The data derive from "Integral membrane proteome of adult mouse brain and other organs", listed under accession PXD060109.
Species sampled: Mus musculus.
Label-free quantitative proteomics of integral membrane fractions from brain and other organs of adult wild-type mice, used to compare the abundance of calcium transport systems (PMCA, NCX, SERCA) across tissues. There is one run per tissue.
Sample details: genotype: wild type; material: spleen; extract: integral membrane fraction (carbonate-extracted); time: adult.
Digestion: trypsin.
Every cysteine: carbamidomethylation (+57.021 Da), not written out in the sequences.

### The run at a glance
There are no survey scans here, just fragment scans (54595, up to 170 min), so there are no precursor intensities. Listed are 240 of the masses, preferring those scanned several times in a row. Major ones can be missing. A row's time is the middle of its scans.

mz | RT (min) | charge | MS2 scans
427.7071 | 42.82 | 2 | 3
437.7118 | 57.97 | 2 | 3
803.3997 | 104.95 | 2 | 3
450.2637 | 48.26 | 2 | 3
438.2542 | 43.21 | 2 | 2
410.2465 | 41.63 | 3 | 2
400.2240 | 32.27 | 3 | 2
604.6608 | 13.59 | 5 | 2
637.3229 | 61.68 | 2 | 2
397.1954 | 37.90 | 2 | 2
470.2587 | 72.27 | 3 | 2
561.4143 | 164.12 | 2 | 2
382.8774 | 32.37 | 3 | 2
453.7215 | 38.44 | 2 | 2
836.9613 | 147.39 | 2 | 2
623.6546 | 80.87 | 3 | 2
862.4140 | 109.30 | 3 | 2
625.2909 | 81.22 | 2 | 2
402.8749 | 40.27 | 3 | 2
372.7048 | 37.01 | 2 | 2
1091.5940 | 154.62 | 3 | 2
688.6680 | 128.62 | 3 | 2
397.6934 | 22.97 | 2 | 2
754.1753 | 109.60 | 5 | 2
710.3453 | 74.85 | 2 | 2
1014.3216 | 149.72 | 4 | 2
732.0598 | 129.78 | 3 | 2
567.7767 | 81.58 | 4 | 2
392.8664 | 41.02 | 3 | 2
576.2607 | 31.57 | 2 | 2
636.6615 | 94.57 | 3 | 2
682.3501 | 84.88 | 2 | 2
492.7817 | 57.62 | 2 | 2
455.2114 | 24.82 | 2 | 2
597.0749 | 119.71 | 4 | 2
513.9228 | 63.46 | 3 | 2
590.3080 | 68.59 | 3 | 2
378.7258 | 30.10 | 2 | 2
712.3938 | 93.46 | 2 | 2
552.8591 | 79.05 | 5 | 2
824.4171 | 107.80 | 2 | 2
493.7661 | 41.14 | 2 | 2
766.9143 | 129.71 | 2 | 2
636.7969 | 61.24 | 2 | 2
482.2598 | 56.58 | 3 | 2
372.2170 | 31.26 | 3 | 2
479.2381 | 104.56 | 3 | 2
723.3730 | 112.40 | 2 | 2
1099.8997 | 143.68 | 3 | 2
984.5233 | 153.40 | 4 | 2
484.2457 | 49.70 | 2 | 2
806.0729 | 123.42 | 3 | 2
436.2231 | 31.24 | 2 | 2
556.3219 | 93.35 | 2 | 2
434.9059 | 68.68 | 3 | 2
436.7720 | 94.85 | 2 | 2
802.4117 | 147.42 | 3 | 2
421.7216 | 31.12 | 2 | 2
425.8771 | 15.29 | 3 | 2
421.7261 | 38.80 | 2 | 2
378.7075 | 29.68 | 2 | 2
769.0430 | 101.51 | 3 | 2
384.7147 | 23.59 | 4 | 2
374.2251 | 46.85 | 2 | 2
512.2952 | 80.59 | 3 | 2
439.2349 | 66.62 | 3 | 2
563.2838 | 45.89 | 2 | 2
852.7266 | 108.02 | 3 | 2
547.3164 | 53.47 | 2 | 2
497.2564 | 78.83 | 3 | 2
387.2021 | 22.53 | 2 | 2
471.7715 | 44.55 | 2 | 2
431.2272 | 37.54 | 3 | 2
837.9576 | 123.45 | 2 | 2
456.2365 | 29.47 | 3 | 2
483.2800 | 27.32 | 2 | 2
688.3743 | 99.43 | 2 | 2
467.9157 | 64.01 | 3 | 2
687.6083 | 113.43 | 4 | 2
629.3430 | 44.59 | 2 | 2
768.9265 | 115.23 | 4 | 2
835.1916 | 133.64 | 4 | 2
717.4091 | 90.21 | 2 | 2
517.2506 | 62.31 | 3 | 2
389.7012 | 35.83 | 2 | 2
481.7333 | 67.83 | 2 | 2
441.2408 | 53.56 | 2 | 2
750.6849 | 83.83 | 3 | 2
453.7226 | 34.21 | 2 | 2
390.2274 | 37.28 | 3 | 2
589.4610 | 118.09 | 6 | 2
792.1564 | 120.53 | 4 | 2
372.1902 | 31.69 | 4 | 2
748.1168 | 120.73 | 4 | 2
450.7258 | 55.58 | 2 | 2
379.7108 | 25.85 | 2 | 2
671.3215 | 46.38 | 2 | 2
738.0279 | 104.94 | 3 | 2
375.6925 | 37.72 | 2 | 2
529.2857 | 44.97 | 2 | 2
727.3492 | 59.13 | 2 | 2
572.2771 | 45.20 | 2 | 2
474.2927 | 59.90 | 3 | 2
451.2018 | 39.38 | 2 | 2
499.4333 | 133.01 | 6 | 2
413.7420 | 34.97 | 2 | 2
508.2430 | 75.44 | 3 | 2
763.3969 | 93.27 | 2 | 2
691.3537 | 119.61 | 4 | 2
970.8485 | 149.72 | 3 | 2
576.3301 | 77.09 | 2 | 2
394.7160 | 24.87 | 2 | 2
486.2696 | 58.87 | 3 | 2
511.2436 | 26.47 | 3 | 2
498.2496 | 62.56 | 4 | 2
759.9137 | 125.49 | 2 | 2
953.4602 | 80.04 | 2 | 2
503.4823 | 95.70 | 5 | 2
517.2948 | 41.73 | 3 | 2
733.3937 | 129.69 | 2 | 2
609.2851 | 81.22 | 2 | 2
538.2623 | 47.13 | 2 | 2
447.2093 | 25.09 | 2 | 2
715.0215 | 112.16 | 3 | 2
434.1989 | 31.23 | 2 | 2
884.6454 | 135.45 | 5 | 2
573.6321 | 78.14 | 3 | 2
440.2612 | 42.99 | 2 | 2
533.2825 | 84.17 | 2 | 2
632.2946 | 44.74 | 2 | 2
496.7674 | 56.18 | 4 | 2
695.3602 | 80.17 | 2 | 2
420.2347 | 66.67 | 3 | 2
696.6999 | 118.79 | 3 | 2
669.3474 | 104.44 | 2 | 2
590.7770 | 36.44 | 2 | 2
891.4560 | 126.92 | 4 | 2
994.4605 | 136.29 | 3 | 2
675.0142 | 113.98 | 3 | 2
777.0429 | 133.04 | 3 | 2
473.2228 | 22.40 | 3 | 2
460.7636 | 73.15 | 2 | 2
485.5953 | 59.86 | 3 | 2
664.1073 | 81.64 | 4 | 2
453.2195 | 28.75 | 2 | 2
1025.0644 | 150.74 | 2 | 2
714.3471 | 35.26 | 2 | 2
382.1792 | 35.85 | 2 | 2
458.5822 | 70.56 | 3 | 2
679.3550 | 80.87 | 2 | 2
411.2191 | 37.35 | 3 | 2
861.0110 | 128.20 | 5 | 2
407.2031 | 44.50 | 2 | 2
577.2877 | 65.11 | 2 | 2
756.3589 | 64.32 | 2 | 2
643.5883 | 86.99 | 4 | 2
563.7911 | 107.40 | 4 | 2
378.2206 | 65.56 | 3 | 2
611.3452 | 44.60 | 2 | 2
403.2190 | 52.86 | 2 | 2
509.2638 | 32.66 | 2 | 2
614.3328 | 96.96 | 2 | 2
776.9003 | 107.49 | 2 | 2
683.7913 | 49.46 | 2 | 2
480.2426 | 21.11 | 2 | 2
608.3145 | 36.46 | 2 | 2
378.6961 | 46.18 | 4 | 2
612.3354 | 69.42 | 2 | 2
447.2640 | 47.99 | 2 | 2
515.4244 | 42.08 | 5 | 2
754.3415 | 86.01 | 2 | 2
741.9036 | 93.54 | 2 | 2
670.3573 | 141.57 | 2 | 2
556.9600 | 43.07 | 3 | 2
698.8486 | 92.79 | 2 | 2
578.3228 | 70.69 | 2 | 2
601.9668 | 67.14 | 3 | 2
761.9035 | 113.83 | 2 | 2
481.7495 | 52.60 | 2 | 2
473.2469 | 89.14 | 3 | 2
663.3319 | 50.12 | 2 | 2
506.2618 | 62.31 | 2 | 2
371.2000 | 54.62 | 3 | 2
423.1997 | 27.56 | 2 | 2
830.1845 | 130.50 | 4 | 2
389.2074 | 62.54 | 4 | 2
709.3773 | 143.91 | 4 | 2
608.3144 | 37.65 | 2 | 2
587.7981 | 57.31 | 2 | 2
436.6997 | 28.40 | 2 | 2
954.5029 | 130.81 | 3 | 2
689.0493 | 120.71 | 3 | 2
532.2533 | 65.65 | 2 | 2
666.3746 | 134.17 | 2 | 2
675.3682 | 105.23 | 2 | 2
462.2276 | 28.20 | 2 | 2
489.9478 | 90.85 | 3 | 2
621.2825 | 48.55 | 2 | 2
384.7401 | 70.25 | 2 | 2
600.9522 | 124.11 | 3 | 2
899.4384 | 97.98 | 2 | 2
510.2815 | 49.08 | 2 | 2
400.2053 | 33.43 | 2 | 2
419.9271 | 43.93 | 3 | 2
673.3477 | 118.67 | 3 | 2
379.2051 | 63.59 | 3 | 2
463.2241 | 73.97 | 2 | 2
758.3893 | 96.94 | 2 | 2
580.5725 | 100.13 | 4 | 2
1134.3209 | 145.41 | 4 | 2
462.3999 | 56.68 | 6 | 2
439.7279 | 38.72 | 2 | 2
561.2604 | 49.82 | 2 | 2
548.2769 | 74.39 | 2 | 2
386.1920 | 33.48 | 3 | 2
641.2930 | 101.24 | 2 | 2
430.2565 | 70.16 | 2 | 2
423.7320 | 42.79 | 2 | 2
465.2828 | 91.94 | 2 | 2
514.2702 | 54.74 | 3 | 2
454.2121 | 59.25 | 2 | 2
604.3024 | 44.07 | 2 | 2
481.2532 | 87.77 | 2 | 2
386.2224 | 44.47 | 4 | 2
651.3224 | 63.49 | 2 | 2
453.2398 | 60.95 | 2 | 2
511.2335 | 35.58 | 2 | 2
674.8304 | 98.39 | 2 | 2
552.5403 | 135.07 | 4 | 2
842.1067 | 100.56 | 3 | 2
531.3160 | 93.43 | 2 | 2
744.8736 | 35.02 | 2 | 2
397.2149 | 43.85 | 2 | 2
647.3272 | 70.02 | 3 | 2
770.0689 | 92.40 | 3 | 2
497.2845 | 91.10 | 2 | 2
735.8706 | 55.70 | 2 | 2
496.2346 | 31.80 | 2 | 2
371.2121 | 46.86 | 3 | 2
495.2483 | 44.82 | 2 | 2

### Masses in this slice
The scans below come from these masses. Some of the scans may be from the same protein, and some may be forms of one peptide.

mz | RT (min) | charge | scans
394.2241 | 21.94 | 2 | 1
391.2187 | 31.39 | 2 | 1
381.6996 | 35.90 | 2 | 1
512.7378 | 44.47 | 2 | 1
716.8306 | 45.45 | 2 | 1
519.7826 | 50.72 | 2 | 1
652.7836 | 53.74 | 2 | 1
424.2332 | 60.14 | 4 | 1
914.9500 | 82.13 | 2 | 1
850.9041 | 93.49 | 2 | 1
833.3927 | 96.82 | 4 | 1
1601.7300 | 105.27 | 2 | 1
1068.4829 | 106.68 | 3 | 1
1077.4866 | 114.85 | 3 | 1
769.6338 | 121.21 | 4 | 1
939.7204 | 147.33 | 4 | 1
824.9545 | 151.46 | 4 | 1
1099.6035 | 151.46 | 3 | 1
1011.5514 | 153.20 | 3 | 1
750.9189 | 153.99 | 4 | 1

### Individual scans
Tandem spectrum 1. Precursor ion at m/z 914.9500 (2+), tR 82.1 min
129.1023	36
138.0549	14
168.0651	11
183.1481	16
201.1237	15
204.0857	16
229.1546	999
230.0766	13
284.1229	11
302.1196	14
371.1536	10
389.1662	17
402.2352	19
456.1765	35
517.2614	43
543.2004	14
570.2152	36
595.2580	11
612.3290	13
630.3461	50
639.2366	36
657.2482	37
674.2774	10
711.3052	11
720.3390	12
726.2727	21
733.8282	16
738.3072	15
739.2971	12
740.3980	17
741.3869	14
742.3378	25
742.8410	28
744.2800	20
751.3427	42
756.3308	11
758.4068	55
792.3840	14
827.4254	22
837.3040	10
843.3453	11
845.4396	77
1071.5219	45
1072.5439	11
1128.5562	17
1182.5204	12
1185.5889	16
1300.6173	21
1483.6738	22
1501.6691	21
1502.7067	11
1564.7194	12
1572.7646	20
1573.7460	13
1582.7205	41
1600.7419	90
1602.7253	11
Proposed peptide: KSSVDIQSPEGGDNSVPL
Confidence in the match: 99%
From: Glycophorin-A (Gypa, P14220)
Interpreted peaks:
y2 229.1546
b4 402.2352
b5 517.2614
b6 630.3461
b7 758.4068
b8 845.4396
b10 1071.5219
b11 1128.5562
b12 1185.5889
b13 1300.6173
b15 1501.6691
b15++ 751.3427
b16 1600.7419
y12-NH3 1182.5204
b6-H2O 612.3290
b7-H2O 740.3980
b7-NH3 741.3869
b8-H2O 827.4254
b15-H2O 1483.6738
b15-H2O++ 742.3378
b16-H2O 1582.7205
int DN 230.0766
int PEG 284.1229
int SPEG 371.1536
int SSVD 389.1662
int PEGGD 456.1765
int PEGGDN 570.2152
b15-H2O++ M+1 742.8410

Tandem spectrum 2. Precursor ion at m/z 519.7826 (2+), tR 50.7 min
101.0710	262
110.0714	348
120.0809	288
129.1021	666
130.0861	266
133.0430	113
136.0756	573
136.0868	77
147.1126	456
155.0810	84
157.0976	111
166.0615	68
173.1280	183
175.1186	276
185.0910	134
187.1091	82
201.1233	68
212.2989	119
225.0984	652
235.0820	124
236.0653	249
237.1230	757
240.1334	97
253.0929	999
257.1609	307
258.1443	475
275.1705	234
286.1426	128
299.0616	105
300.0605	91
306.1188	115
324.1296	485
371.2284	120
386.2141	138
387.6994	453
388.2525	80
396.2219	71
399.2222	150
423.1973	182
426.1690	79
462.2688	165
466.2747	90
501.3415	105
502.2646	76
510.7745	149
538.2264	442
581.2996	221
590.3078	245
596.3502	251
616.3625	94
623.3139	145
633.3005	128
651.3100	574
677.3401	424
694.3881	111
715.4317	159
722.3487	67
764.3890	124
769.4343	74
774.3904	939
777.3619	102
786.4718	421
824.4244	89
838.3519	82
Proposed peptide: DHAVDLIQK
Confidence in the match: 99%
From: Complement C4-B (C4b, P01029)
Interpreted peaks:
y1 147.1126
y2 275.1705
y3 388.2525
y4 501.3415
y5 616.3625
y6 715.4317
y7 786.4718
y8++ 462.2688
b2 253.0929
b3 324.1296
b4 423.1973
b5 538.2264
b6 651.3100
b7 764.3890
y1-H2O 129.1021
y1-NH3 130.0861
y2-H2O 257.1609
y2-NH3 258.1443
y3-NH3 371.2284
y7-NH3 769.4343
b2-H2O 235.0820
b3-H2O 306.1188
b6-H2O 633.3005
a2 225.0984
a6 623.3139
precursor-H2O++ 510.7745
int AVDL 399.2222
Imm-Q 101.0710
Imm-H 110.0714

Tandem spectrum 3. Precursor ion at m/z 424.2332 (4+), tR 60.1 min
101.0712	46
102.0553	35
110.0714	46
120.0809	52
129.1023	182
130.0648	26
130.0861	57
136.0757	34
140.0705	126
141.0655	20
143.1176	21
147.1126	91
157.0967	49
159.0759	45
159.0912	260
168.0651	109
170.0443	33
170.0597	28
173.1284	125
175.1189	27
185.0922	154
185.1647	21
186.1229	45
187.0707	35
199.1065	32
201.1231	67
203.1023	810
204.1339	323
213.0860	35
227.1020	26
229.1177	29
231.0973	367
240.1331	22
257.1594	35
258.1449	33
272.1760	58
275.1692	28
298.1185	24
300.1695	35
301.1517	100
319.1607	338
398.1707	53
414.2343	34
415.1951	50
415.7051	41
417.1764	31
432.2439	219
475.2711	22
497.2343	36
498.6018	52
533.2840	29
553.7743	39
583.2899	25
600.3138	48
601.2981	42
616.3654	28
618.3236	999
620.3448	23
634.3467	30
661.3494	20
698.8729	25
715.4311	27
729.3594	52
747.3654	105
Compared with scan 2, this peptide measures about 655.35 Da heavier. Recurring here: that scan's y1, y2, y5 and y6.
Proposed peptide: LSPETKDHAVDLIQK
Confidence in the match: 90%
From: Complement C4-B (C4b, P01029)
Interpreted peaks:
y1 147.1126
y2 275.1692
y5 616.3654
y6 715.4311
y11++ 634.3467
y12++ 698.8729
y13+++ 498.6018
b2 201.1231
y1-H2O 129.1023
y1-NH3 130.0861
y2-H2O 257.1594
y2-NH3 258.1449
y5-NH3++ 300.1695
a2 173.1284
Imm-Q 101.0712
Imm-E 102.0553
Imm-H 110.0714

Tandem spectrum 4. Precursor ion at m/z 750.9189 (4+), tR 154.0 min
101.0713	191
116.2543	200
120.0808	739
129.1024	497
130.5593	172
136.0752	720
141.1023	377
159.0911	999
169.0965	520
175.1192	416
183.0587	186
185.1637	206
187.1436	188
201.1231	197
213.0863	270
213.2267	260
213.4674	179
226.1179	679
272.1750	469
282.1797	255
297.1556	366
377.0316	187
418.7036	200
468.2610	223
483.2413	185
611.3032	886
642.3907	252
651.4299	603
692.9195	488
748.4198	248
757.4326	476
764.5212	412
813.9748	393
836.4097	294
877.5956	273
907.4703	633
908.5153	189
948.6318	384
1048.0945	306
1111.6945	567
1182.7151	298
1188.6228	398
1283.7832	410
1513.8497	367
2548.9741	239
Proposed peptide: SPTEPVPQAPALWIETTAYALLHLLLR
Confidence in the match: 99%
From: Complement C4-B (C4b, P01029) (or a close relative)
Interpreted peaks:
y1 175.1192
y5 651.4299
y6 764.5212
y7 877.5956
y8 948.6318
y9 1111.6945
y10 1182.7151
y11 1283.7832
y11++ 642.3907
y12++ 692.9195
y13 1513.8497
y13++ 757.4326
y14++ 813.9748
b6 611.3032
b8 836.4097
b12 1188.6228
int AP-CO 141.1023
int AP 169.0965
int PQ 226.1179
int PAL 282.1797
int PQA 297.1556
int PALW 468.2610
Imm-Q 101.0713
Imm-Y 136.0752
Imm-W 159.0911

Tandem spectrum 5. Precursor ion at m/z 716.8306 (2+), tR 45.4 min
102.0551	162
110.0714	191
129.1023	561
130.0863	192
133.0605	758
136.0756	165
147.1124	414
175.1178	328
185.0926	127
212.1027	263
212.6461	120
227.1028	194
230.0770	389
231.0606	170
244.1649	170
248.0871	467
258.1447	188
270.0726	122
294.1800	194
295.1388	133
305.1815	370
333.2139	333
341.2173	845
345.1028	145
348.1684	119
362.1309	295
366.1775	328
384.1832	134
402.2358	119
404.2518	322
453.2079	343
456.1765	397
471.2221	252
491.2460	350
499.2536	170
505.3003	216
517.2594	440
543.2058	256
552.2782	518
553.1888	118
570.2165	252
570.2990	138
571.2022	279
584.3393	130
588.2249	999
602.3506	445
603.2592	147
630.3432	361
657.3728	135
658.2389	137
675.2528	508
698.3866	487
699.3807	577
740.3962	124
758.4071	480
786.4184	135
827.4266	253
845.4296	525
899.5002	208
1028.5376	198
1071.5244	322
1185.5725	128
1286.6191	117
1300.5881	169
Relative to scan 1, the neutral mass is about 396.24 Da lighter. The peaks in common include scan 1's b4, b5, b6, b7, b8, b10 and b12.
Proposed peptide: KSSVDIQSPEGGDN
Confidence in the match: 99%
From: Glycophorin-A (Gypa, P14220)
Interpreted peaks:
y1 133.0605
y2 248.0871
y4 362.1309
y6 588.2249
y7 675.2528
b4 402.2358
b5 517.2594
b6 630.3432
b7 758.4071
b8 845.4296
b10 1071.5244
b12 1185.5725
b13 1300.5881
y2-H2O 230.0770
y2-NH3 231.0606
y4-NH3 345.1028
y6-H2O 570.2165
y6-NH3 571.2022
y7-NH3 658.2389
b5-H2O 499.2536
b7-H2O 740.3962
b8-H2O 827.4266
a6 602.3506
int SP 185.0926
int PE 227.1028
Imm-E 102.0551

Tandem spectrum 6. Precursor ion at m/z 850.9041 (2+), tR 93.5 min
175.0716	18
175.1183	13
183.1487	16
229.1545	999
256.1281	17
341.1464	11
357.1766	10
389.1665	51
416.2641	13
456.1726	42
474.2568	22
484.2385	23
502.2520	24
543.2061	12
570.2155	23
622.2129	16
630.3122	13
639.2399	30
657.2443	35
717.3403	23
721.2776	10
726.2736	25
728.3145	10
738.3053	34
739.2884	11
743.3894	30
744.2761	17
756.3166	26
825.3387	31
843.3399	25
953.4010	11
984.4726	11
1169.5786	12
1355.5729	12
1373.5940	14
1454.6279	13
Relative to scan 1, this peptide measures about 128.09 Da lighter. The peaks in common include that scan's y2. Moved by the same mass: scan 1's b5 to 389.1665 (b4 here), b6 to 502.2520 (b5 here), b7 to 630.3122 (b6 here), b8 to 717.3403 (b7 here), b15 to 1373.5940 (b14 here).
Proposed peptide: SSVDIQSPEGGDNSVPL
Confidence in the match: 90%
From: Glycophorin-A (Gypa, P14220)
Interpreted peaks:
y2 229.1545
y10 984.4726
b2 175.0716
b4 389.1665
b5 502.2520
b6 630.3122
b7 717.3403
b14 1373.5940
b3-H2O 256.1281
b5-H2O 484.2385
b14-H2O 1355.5729
b15-H2O 1454.6279
a5 474.2568
int PEGG 341.1464
int DIQ 357.1766
int PEGGD 456.1726
int PEGGDN 570.2155

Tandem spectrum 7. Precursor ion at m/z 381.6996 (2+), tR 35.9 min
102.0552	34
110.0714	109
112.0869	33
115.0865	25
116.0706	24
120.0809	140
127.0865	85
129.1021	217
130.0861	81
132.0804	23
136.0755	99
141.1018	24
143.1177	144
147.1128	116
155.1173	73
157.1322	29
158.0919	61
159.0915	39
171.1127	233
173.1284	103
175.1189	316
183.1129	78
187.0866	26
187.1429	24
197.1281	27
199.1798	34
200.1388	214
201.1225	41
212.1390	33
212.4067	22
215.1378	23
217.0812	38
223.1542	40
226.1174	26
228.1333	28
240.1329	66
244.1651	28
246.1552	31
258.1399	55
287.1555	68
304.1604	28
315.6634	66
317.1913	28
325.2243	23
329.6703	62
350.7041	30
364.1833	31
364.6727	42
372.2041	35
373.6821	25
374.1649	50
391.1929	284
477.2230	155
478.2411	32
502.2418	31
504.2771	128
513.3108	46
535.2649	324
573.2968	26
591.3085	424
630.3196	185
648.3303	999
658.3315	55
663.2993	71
Proposed peptide: NLGATMR
Confidence in the match: 95%
From: Collagen alpha-4(VI) chain (Col6a4, A2AX52)
Interpreted peaks:
y1 175.1189
y4 478.2411
y5 535.2649
b2 228.1333
y1-NH3 158.0919
a2 200.1388
Imm-R-NH3 112.0869

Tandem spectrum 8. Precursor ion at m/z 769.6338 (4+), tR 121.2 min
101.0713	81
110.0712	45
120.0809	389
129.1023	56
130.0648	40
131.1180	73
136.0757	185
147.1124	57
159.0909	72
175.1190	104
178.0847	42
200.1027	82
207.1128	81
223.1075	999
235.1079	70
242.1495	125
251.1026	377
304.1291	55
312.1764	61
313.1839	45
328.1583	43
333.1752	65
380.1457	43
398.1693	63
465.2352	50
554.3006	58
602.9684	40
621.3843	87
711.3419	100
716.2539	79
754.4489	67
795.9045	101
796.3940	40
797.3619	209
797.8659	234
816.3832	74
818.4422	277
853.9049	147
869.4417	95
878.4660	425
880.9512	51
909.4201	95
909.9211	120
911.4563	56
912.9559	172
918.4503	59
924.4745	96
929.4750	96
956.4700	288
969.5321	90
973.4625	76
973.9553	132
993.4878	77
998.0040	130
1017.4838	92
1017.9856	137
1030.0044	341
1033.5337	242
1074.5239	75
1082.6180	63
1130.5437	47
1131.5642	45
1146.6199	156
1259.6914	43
Proposed peptide: LQETASWLLAQQLGDGSFHDPCPVIHR
Confidence in the match: 99%
From: Complement C4-B (C4b, P01029) (or a close relative)
Interpreted peaks:
y1 175.1190
y2 312.1764
y5 621.3843
y7 878.4660
y8 993.4878
y9 1130.5437
y12++ 711.3419
y14++ 797.3619
y15++ 853.9049
y18++ 1017.4838
b2 242.1495
b7 816.3832
b8 929.4750
y16-NH3++ 909.4201
y17-NH3++ 973.4625
b8-H2O 911.4563
int LAQ 313.1839
int AQQ 328.1583
Imm-Q 101.0713
Imm-H 110.0712
Imm-F 120.0809
Imm-W 159.0909
y14++ M+1 797.8659
y16-NH3++ M+1 909.9211
y18++ M+1 1017.9856

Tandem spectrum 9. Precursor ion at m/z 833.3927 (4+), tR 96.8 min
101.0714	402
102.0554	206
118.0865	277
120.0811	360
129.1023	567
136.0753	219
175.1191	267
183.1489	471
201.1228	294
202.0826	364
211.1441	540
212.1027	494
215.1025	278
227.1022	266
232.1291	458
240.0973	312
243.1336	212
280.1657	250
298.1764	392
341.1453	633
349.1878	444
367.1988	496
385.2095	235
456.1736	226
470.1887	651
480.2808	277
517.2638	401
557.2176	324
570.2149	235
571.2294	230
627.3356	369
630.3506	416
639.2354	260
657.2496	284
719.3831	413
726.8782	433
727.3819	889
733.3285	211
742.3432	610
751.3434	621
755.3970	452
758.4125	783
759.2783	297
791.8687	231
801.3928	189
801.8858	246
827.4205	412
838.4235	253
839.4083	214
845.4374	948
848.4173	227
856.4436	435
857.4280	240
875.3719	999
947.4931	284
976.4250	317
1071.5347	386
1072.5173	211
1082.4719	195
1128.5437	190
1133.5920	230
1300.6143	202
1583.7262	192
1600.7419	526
Compared with scan 1, the neutral mass is about 1501.66 Da heavier. The peaks in common include that scan's b6, b7, b8, b10, b11, b13, b15++ and b16.
Proposed peptide: KSSVDIQSPEGGDNSVPLSSIEQTPNEESSNV
Confidence in the match: 90%
From: Glycophorin-A (Gypa, P14220)
Interpreted peaks:
y1 118.0865
y2 232.1291
y8 875.3719
y9 976.4250
b5 517.2638
b6 630.3506
b7 758.4125
b8 845.4374
b10 1071.5347
b11 1128.5437
b13 1300.6143
b15++ 751.3434
b16 1600.7419
y2-NH3 215.1025
b4-NH3 385.2095
b8-H2O 827.4205
b15-H2O++ 742.3432
b16-NH3 1583.7262
b16-H2O++ 791.8687
int PLS-H2O 280.1657
int PLS 298.1764
int PNE 341.1453
int PEGGD 456.1736
int PNEE 470.1887
int PNEES 557.2176
int PEGGDN 570.2149
int PLSSIE 627.3356
Imm-Q 101.0714
Imm-E 102.0554

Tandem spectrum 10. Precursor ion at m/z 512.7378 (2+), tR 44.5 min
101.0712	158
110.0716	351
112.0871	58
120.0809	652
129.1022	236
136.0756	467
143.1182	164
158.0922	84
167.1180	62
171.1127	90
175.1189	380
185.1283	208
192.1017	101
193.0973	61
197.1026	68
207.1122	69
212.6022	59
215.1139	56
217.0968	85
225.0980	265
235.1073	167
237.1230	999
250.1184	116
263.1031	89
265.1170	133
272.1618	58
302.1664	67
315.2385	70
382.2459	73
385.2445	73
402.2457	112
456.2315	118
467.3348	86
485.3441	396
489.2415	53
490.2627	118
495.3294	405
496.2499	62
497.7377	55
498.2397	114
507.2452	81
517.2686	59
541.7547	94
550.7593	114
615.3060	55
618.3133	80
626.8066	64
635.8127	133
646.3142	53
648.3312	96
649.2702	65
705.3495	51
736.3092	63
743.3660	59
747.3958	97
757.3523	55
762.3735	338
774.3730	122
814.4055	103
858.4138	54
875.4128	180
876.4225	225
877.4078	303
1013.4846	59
Proposed peptide: FSDGLESNR
Confidence in the match: 98%
From: Complement C4-B (C4b, P01029) (or a close relative)
Interpreted peaks:
y1 175.1189
y5 618.3133
y8 877.4078
b2 235.1073
b6 649.2702
b7 736.3092
y1-NH3 158.0922
b2-H2O 217.0968
a2 207.1122
Imm-R-NH3 112.0871
Imm-F 120.0809
Likely co-fragmented peptide: TYAVSHTQEDLNR (3+), giving b2 265.1170, y3 402.2457, y4 517.2686, y5 646.3142, y6 774.3730, y7 875.4128

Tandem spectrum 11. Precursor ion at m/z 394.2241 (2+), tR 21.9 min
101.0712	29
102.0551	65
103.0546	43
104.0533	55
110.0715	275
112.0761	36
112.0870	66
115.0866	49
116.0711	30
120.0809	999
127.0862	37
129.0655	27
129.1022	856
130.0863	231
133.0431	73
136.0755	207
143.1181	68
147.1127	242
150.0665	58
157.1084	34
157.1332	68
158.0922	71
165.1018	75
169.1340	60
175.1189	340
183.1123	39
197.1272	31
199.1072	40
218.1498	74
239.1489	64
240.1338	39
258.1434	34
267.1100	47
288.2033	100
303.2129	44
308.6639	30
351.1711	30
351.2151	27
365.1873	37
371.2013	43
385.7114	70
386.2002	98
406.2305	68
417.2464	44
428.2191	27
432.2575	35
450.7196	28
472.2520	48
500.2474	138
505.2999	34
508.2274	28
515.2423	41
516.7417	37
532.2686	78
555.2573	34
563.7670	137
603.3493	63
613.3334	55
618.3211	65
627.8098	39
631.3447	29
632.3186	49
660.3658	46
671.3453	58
Proposed peptide: KT[Formyl]GQGLR
Confidence in the match: 45%
Alternative assignments: RAASSPAK, probability 5%; GKEQGLR, probability 5%
From: Collagen alpha-4(VI) chain (Col6a4, A2AX52), if the peptide is right
Interpreted peaks for the leading candidate:
y1 175.1189
y2 288.2033
b2 258.1434
b5 500.2474
b6 613.3334
y1-H2O 157.1084
y1-NH3 158.0922
b2-H2O 240.1338
a5 472.2520
precursor-NH3++ 385.7114
Imm-Q 101.0712
Imm-R-NH3 112.0870

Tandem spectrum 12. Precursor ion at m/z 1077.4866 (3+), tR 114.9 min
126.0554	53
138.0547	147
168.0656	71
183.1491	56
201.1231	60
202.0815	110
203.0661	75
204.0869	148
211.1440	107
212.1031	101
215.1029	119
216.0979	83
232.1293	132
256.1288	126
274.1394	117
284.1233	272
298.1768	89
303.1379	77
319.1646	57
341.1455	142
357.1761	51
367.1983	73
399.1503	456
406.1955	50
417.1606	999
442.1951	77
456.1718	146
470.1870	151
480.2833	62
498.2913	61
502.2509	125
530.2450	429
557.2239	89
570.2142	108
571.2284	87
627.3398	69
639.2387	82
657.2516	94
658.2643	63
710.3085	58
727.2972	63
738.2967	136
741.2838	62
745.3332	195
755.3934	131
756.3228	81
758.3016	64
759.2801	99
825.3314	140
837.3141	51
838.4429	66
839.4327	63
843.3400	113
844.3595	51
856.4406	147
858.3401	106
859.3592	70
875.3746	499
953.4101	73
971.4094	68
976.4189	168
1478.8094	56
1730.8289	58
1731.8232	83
Proposed peptide: [Formyl]-SSVDIQSPEGGDNSVPLSSIEQTPNEESSNV
Confidence in the match: 40%
From: Glycophorin-A (Gypa, P14220), if the peptide is right
Interpreted peaks:
y2 232.1293
y3 319.1646
y4 406.1955
y8 875.3746
y9 976.4189
y16 1730.8289
b2 203.0661
b4 417.1606
b5 530.2450
b7 745.3332
y2-NH3 215.1029
y8-NH3 858.3401
b3-H2O 284.1233
b4-H2O 399.1503
b9-H2O 953.4101
a3 274.1394
a5 502.2509
int PL-CO 183.1491
int LS 201.1231
int NS 202.0815
int PL 211.1440
int PN 212.1031
int QS 216.0979
int PLS 298.1768
int PNE 341.1455
int DIQ 357.1761
int QSPE 442.1951
int PEGGD 456.1718
int PNEE 470.1870
int PLSSI 498.2913
int PNEES 557.2239
int PEGGDN 570.2142
y16 M+1 1731.8232

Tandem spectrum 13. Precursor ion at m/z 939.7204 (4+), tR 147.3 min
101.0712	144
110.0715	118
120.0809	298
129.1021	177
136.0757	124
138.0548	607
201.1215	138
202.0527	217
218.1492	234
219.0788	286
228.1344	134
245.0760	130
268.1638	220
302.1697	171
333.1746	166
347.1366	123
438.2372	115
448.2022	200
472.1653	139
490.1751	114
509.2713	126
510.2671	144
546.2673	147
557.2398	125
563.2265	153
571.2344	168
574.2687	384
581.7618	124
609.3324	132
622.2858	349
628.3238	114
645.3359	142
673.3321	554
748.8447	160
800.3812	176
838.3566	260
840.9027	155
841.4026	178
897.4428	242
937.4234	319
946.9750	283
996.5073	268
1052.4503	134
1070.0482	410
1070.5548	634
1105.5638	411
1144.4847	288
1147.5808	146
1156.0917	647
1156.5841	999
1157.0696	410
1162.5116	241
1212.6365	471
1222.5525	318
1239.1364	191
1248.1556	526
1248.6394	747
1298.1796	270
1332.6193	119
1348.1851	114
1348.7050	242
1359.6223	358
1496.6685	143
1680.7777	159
Proposed peptide: AM[Oxidation]QGGLVGSDETVALTAFVVIALHHGLDVFQDDDAK
Confidence in the match: 99%
From: Complement C4-B (C4b, P01029)
Interpreted peaks:
y2 218.1492
y3 333.1746
y4 448.2022
y5 563.2265
y7 838.3566
y8 937.4234
y9 1052.4503
y11 1222.5525
y12 1359.6223
y13 1496.6685
y13++ 748.8447
y15 1680.7777
y15++ 840.9027
y16++ 897.4428
y17++ 946.9750
y18++ 996.5073
y19++ 1070.0482
y20++ 1105.5638
y21++ 1156.0917
y22++ 1212.6365
y23++ 1248.1556
y25++ 1348.1851
b2 219.0788
b3 347.1366
b6 574.2687
b7 673.3321
b12 1162.5116
b14 1332.6193
y1-H2O 129.1021
y2-NH3 201.1215
y21-NH3++ 1147.5808
y23-H2O++ 1239.1364
b6-CH4SO 510.2671
b6-NH3 557.2398
b7-CH4SO 609.3324
b12-H2O 1144.4847
a6 546.2673
a7 645.3359
int GGL 228.1344
int DE 245.0760
Imm-Q 101.0712
Imm-H 110.0715
Imm-F 120.0809
y15++ M+1 841.4026
y19++ M+1 1070.5548
y21++ M+1 1156.5841

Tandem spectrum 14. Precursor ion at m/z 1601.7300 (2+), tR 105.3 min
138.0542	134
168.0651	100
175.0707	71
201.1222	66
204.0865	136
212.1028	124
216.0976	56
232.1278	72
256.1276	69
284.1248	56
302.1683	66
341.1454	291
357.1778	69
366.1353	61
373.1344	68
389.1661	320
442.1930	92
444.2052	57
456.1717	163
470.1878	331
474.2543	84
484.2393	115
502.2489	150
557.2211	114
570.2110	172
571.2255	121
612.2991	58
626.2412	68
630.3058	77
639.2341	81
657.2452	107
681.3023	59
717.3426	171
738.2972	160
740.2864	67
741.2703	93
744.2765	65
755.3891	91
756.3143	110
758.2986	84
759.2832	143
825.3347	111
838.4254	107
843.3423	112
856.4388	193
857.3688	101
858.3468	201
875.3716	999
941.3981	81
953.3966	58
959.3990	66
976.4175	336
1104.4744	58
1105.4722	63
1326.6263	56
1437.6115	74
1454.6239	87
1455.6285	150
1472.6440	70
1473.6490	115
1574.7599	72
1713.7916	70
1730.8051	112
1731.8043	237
Relative to scan 9, the neutral mass is about 128.10 Da lighter. Shared peaks include that scan's y2, y8 and y9. Shifted by that mass: scan 9's b5 to 389.1661 (b4 here), b6 to 502.2489 (b5 here), b7 to 630.3058 (b6 here), b8 to 717.3426 (b7 here), b16 to 1472.6440 (b15 here).
Proposed peptide: SSVDIQSPEGGDNSVPLSSIEQTPNEESSNV
Confidence in the match: 90%
From: Glycophorin-A (Gypa, P14220)
Interpreted peaks:
y2 232.1278
y8 875.3716
y9 976.4175
y10 1104.4744
y16 1730.8051
b2 175.0707
b4 389.1661
b5 502.2489
b6 630.3058
b7 717.3426
b15 1472.6440
y8-H2O 857.3688
y8-NH3 858.3468
y9-NH3 959.3990
y16-NH3 1713.7916
b3-H2O 256.1276
b5-H2O 484.2393
b6-H2O 612.2991
b15-H2O 1454.6239
b15-NH3 1455.6285
a5 474.2543
int LS 201.1222
int PN 212.1028
int QS 216.0976
int PEG 284.1248
int PNE 341.1454
int DIQ 357.1778
int NEE 373.1344
int QSPE 442.1930
int DIQS 444.2052
int PEGGD 456.1717
int PNEE 470.1878
int PNEES 557.2211
int PEGGDN 570.2110
y10 M+1 1105.4722
b15 M+1 1473.6490

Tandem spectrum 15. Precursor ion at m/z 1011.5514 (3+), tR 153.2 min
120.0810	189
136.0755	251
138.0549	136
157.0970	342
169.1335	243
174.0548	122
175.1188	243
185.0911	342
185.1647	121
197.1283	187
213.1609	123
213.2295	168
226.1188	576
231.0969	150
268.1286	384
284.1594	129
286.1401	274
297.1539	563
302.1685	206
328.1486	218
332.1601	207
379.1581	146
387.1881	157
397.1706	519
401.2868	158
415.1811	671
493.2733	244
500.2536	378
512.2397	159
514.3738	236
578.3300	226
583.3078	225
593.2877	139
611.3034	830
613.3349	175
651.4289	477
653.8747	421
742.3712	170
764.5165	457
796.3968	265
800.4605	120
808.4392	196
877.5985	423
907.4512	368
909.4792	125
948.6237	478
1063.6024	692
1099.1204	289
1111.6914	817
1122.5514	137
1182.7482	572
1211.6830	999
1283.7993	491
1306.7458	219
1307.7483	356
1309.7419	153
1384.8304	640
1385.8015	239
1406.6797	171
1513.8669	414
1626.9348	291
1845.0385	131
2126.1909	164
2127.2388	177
Relative to scan 4, this peptide measures about 31.99 Da heavier. Shared peaks include scan 4's y1, y5, y6, y7, y8, y9, y11 and y13.
Proposed peptide: SPTEPVPQAPALW[Dioxidation]IETTAYALLHLLLR
Confidence in the match: 85%
From: Complement C4-B (C4b, P01029) (or a close relative)
Interpreted peaks:
y1 175.1188
y3 401.2868
y4 514.3738
y5 651.4289
y6 764.5165
y7 877.5985
y8 948.6237
y9 1111.6914
y10 1182.7482
y11 1283.7993
y12 1384.8304
y13 1513.8669
y14 1626.9348
y15 1845.0385
y18 2126.1909
y18++ 1063.6024
y19++ 1099.1204
y21++ 1211.6830
y23++ 1309.7419
b2 185.0911
b3 286.1401
b4 415.1811
b5 512.2397
b6 611.3034
b9 907.4512
b13 1406.6797
b3-H2O 268.1286
b4-H2O 397.1706
b6-H2O 593.2877
a2 157.0970
a4 387.1881
a6 583.3078
int PV-CO 169.1335
int PV 197.1283
int PQ 226.1188
int TE 231.0969
int PQA 297.1539
int PTE 328.1486
int LW[Dioxidation] 332.1601
int PVPQA 493.2733
int PALW[Dioxidation] 500.2536
int PQAPAL 578.3300
int PALW[Dioxidation]I 613.3349
int PALW[Dioxidation]IE 742.3712
Imm-Y 136.0755

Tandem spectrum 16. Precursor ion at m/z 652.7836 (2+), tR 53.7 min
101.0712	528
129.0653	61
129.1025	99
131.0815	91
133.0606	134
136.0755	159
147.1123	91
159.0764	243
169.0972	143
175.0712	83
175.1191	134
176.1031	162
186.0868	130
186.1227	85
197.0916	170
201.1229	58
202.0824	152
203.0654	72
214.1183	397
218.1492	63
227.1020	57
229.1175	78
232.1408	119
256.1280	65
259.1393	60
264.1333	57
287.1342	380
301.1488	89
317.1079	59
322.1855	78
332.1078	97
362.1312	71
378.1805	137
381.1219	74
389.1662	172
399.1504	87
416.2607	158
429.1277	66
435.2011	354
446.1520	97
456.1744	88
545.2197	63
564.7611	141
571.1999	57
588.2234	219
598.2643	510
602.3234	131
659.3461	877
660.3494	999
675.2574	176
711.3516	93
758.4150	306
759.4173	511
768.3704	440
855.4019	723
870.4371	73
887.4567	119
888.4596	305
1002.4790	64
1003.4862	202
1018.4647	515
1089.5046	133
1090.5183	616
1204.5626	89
Relative to scan 5, the neutral mass is about 128.09 Da lighter. The peaks in common include that scan's y1, y4, y6 and y7. Shifted by that mass: scan 5's b5 to 389.1662 (b4 here).
Proposed peptide: SSVDIQSPEGGDN
Confidence in the match: 90%
From: Glycophorin-A (Gypa, P14220)
Interpreted peaks:
y1 133.0606
y4 362.1312
y6 588.2234
y7 675.2574
b2 175.0712
b4 389.1662
y6-NH3 571.1999
b3-H2O 256.1280
Imm-Q 101.0712

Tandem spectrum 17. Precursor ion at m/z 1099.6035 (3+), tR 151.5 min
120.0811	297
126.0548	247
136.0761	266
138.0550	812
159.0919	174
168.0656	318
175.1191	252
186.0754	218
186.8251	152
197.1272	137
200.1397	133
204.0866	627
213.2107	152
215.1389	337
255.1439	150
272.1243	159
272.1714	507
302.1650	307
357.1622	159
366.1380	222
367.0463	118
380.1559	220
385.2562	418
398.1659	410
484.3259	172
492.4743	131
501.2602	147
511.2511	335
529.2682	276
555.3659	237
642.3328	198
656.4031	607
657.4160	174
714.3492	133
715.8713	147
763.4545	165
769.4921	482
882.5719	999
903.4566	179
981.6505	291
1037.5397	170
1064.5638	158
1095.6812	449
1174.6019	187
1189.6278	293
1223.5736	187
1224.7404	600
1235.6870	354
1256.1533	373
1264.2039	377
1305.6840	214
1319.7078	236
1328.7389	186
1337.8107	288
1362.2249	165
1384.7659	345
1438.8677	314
Proposed peptide: EAASGLLQGGPALGHALEWTLENVLLTAVLPR
Confidence in the match: 99%
From: Collagen alpha-4(VI) chain (Col6a4, A2AX52)
Interpreted peaks:
y1 175.1191
y2 272.1714
y3 385.2562
y4 484.3259
y5 555.3659
y6 656.4031
y7 769.4921
y8 882.5719
y9 981.6505
y10 1095.6812
y11 1224.7404
y12 1337.8107
y13 1438.8677
y23++ 1235.6870
y24++ 1264.2039
y26++ 1384.7659
b3 272.1243
b6 529.2682
b16++ 715.8713
y2-NH3 255.1439
y25-NH3++ 1319.7078
b5-H2O 398.1659
b6-H2O 511.2511
b25-NH3++ 1256.1533
int TL-H2O 197.1272
int TL 215.1389
Imm-W 159.0919

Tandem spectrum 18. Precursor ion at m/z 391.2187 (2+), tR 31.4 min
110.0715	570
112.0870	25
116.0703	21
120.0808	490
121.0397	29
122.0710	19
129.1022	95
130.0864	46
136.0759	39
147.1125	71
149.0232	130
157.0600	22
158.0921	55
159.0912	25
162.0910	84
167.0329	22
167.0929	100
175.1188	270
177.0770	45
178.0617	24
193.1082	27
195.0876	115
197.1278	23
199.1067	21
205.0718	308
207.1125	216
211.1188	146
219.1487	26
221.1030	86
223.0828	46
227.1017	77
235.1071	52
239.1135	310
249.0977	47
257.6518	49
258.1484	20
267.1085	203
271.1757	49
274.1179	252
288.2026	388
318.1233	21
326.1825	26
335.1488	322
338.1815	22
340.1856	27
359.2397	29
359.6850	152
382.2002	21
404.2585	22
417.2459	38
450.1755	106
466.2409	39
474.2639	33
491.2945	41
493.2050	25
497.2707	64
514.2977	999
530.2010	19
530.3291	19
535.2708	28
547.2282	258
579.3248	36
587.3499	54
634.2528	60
Proposed peptide: GHIDALR
Confidence in the match: 80%
From: Large ribosomal subunit protein mL65 (Mrps30, Q9D0G0), if the peptide is right
Interpreted peaks:
y1 175.1188
y2 288.2026
y3 359.2397
y4 474.2639
y5 587.3499
b2 195.0876
y1-NH3 158.0921
y2-NH3 271.1757
b2-H2O 177.0770
a2 167.0929
Imm-H 110.0715
Imm-R-NH3 112.0870

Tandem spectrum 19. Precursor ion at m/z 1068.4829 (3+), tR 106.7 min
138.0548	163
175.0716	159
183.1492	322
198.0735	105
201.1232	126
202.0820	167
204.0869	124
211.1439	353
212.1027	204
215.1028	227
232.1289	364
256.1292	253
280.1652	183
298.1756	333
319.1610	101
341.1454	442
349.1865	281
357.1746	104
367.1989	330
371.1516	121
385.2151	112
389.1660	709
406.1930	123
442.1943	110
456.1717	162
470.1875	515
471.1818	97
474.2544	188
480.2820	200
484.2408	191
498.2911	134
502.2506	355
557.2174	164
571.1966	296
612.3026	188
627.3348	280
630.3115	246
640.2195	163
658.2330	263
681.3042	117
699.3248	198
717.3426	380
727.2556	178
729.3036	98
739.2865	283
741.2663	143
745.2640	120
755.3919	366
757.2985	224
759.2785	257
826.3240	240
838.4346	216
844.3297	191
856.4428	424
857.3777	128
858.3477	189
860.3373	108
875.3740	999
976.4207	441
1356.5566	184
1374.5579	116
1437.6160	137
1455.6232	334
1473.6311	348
Compared with scan 14, the neutral mass is about 0.98 Da heavier. Recurring here: that scan's b2, b4, b5, b6, b7, y2, y8 and y9. Shifted by that mass: that scan's b15 to 1473.6311.
Proposed peptide: SSVDIQSPEGGDN[Deamidated]SVPLSSIEQTPNEESSNV
Confidence in the match: 80%
From: Glycophorin-A (Gypa, P14220), if the peptide is right
Interpreted peaks:
y2 232.1289
y3 319.1610
y4 406.1930
y8 875.3740
y9 976.4207
b2 175.0716
b4 389.1660
b5 502.2506
b6 630.3115
b7 717.3426
b14 1374.5579
b15 1473.6311
y2-NH3 215.1028
y8-NH3 858.3477
b3-H2O 256.1292
b4-H2O 371.1516
b5-H2O 484.2408
b6-H2O 612.3026
b7-H2O 699.3248
b14-H2O 1356.5566
b15-H2O 1455.6232
a5 474.2544
int PL-CO 183.1492
int LS 201.1232
int SN 202.0820
int PL 211.1439
int PN 212.1027
int PLS-H2O 280.1652
int PLS 298.1756
int PNE 341.1454
int DIQ 357.1746
int QSPE 442.1943
int PEGGD 456.1717
int PNEE 470.1875
int PLSSI 498.2911
int PNEES 557.2174
int PEGGDN[Deamidated] 571.1966
int PLSSIE 627.3348

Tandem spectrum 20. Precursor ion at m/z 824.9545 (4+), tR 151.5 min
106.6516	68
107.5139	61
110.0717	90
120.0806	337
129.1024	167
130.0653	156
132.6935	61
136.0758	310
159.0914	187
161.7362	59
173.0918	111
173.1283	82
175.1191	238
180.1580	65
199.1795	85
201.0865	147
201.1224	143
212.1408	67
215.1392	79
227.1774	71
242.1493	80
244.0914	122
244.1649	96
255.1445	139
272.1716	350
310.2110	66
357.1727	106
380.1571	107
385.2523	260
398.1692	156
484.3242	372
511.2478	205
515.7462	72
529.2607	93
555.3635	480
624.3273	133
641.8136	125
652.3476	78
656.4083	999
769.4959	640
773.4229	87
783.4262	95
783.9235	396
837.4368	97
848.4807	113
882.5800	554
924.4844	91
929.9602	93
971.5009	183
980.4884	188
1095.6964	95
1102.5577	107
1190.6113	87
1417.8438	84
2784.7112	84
Same neutral mass as scan 17, in a different charge state and at about the same time. The peaks in common include scan 17's y2, y3, y4, y5, y6, y7, y8 and y10.
Proposed peptide: EAASGLLQGGPALGHALEWTLENVLLTAVLPR
Confidence in the match: 90%
From: Collagen alpha-4(VI) chain (Col6a4, A2AX52)
Interpreted peaks:
y1 175.1191
y2 272.1716
y3 385.2523
y4 484.3242
y5 555.3635
y6 656.4083
y7 769.4959
y8 882.5800
y10 1095.6964
b2 201.0865
b6 529.2607
b19++ 929.9602
b20++ 980.4884
y2-NH3 255.1445
b5-H2O 398.1692
b6-H2O 511.2478
b7-H2O 624.3273
b20-H2O++ 971.5009
a2 173.0918
int LL-CO 199.1795
int TL 215.1392
int LL 227.1774
int LQ 242.1493
int EN 244.0914
int VLP 310.2110
Imm-H 110.0717
Imm-W 159.0914

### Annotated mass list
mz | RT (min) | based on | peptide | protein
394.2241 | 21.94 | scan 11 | KT[Formyl]GQGLR (only a guess) | Col6a4, if the peptide is right
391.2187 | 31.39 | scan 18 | GHIDALR (uncertain) | Mrps30, if the peptide is right
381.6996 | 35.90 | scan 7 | NLGATMR | Col6a4
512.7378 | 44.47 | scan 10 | FSDGLESNR | C4b (or a close relative)
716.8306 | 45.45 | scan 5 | KSSVDIQSPEGGDN | Gypa
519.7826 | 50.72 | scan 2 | DHAVDLIQK | C4b
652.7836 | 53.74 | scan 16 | SSVDIQSPEGGDN | Gypa
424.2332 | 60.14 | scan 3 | LSPETKDHAVDLIQK | C4b
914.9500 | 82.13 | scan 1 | KSSVDIQSPEGGDNSVPL | Gypa
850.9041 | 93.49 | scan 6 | SSVDIQSPEGGDNSVPL | Gypa
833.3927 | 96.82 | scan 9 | KSSVDIQSPEGGDNSVPLSSIEQTPNEESSNV | Gypa
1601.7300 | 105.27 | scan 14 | SSVDIQSPEGGDNSVPLSSIEQTPNEESSNV | Gypa
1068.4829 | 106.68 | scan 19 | SSVDIQSPEGGDN[Deamidated]SVPLSSIEQTPNEESSNV (uncertain) | Gypa, if the peptide is right
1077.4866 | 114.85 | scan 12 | [Formyl]-SSVDIQSPEGGDNSVPLSSIEQTPNEESSNV (only a guess) | Gypa, if the peptide is right
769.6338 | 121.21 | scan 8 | LQETASWLLAQQLGDGSFHDPCPVIHR | C4b (or a close relative)
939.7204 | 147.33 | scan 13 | AM[Oxidation]QGGLVGSDETVALTAFVVIALHHGLDVFQDDDAK | C4b
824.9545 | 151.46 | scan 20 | EAASGLLQGGPALGHALEWTLENVLLTAVLPR | Col6a4
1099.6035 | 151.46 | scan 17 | EAASGLLQGGPALGHALEWTLENVLLTAVLPR | Col6a4
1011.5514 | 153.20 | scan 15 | SPTEPVPQAPALW[Dioxidation]IETTAYALLHLLLR | C4b (or a close relative)
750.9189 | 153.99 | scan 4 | SPTEPVPQAPALWIETTAYALLHLLLR | C4b (or a close relative)

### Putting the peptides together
- Scans 1, 5, 6, 9, 14 and 16: 6 peptides of Glycophorin-A (Gypa, P14220). These scans cover residues 137-168 of its 168 residues. Scans 12 and 19 may belong here too.
- Scans 2, 3, 4, 8, 10, 13 and 15: 6 peptides of Complement C4-B (C4b, P01029). These scans cover residues 217-225, 1033-1047, 1096-1158 and 1245-1271 of its 1738 residues. 3 of the peptides could also come from a close relative.
- Scans 7, 17 and 20: 2 peptides of Collagen alpha-4(VI) chain (Col6a4, A2AX52). These scans cover residues 1860-1866 and 2067-2098 of its 2309 residues. Scan 11 may belong here too.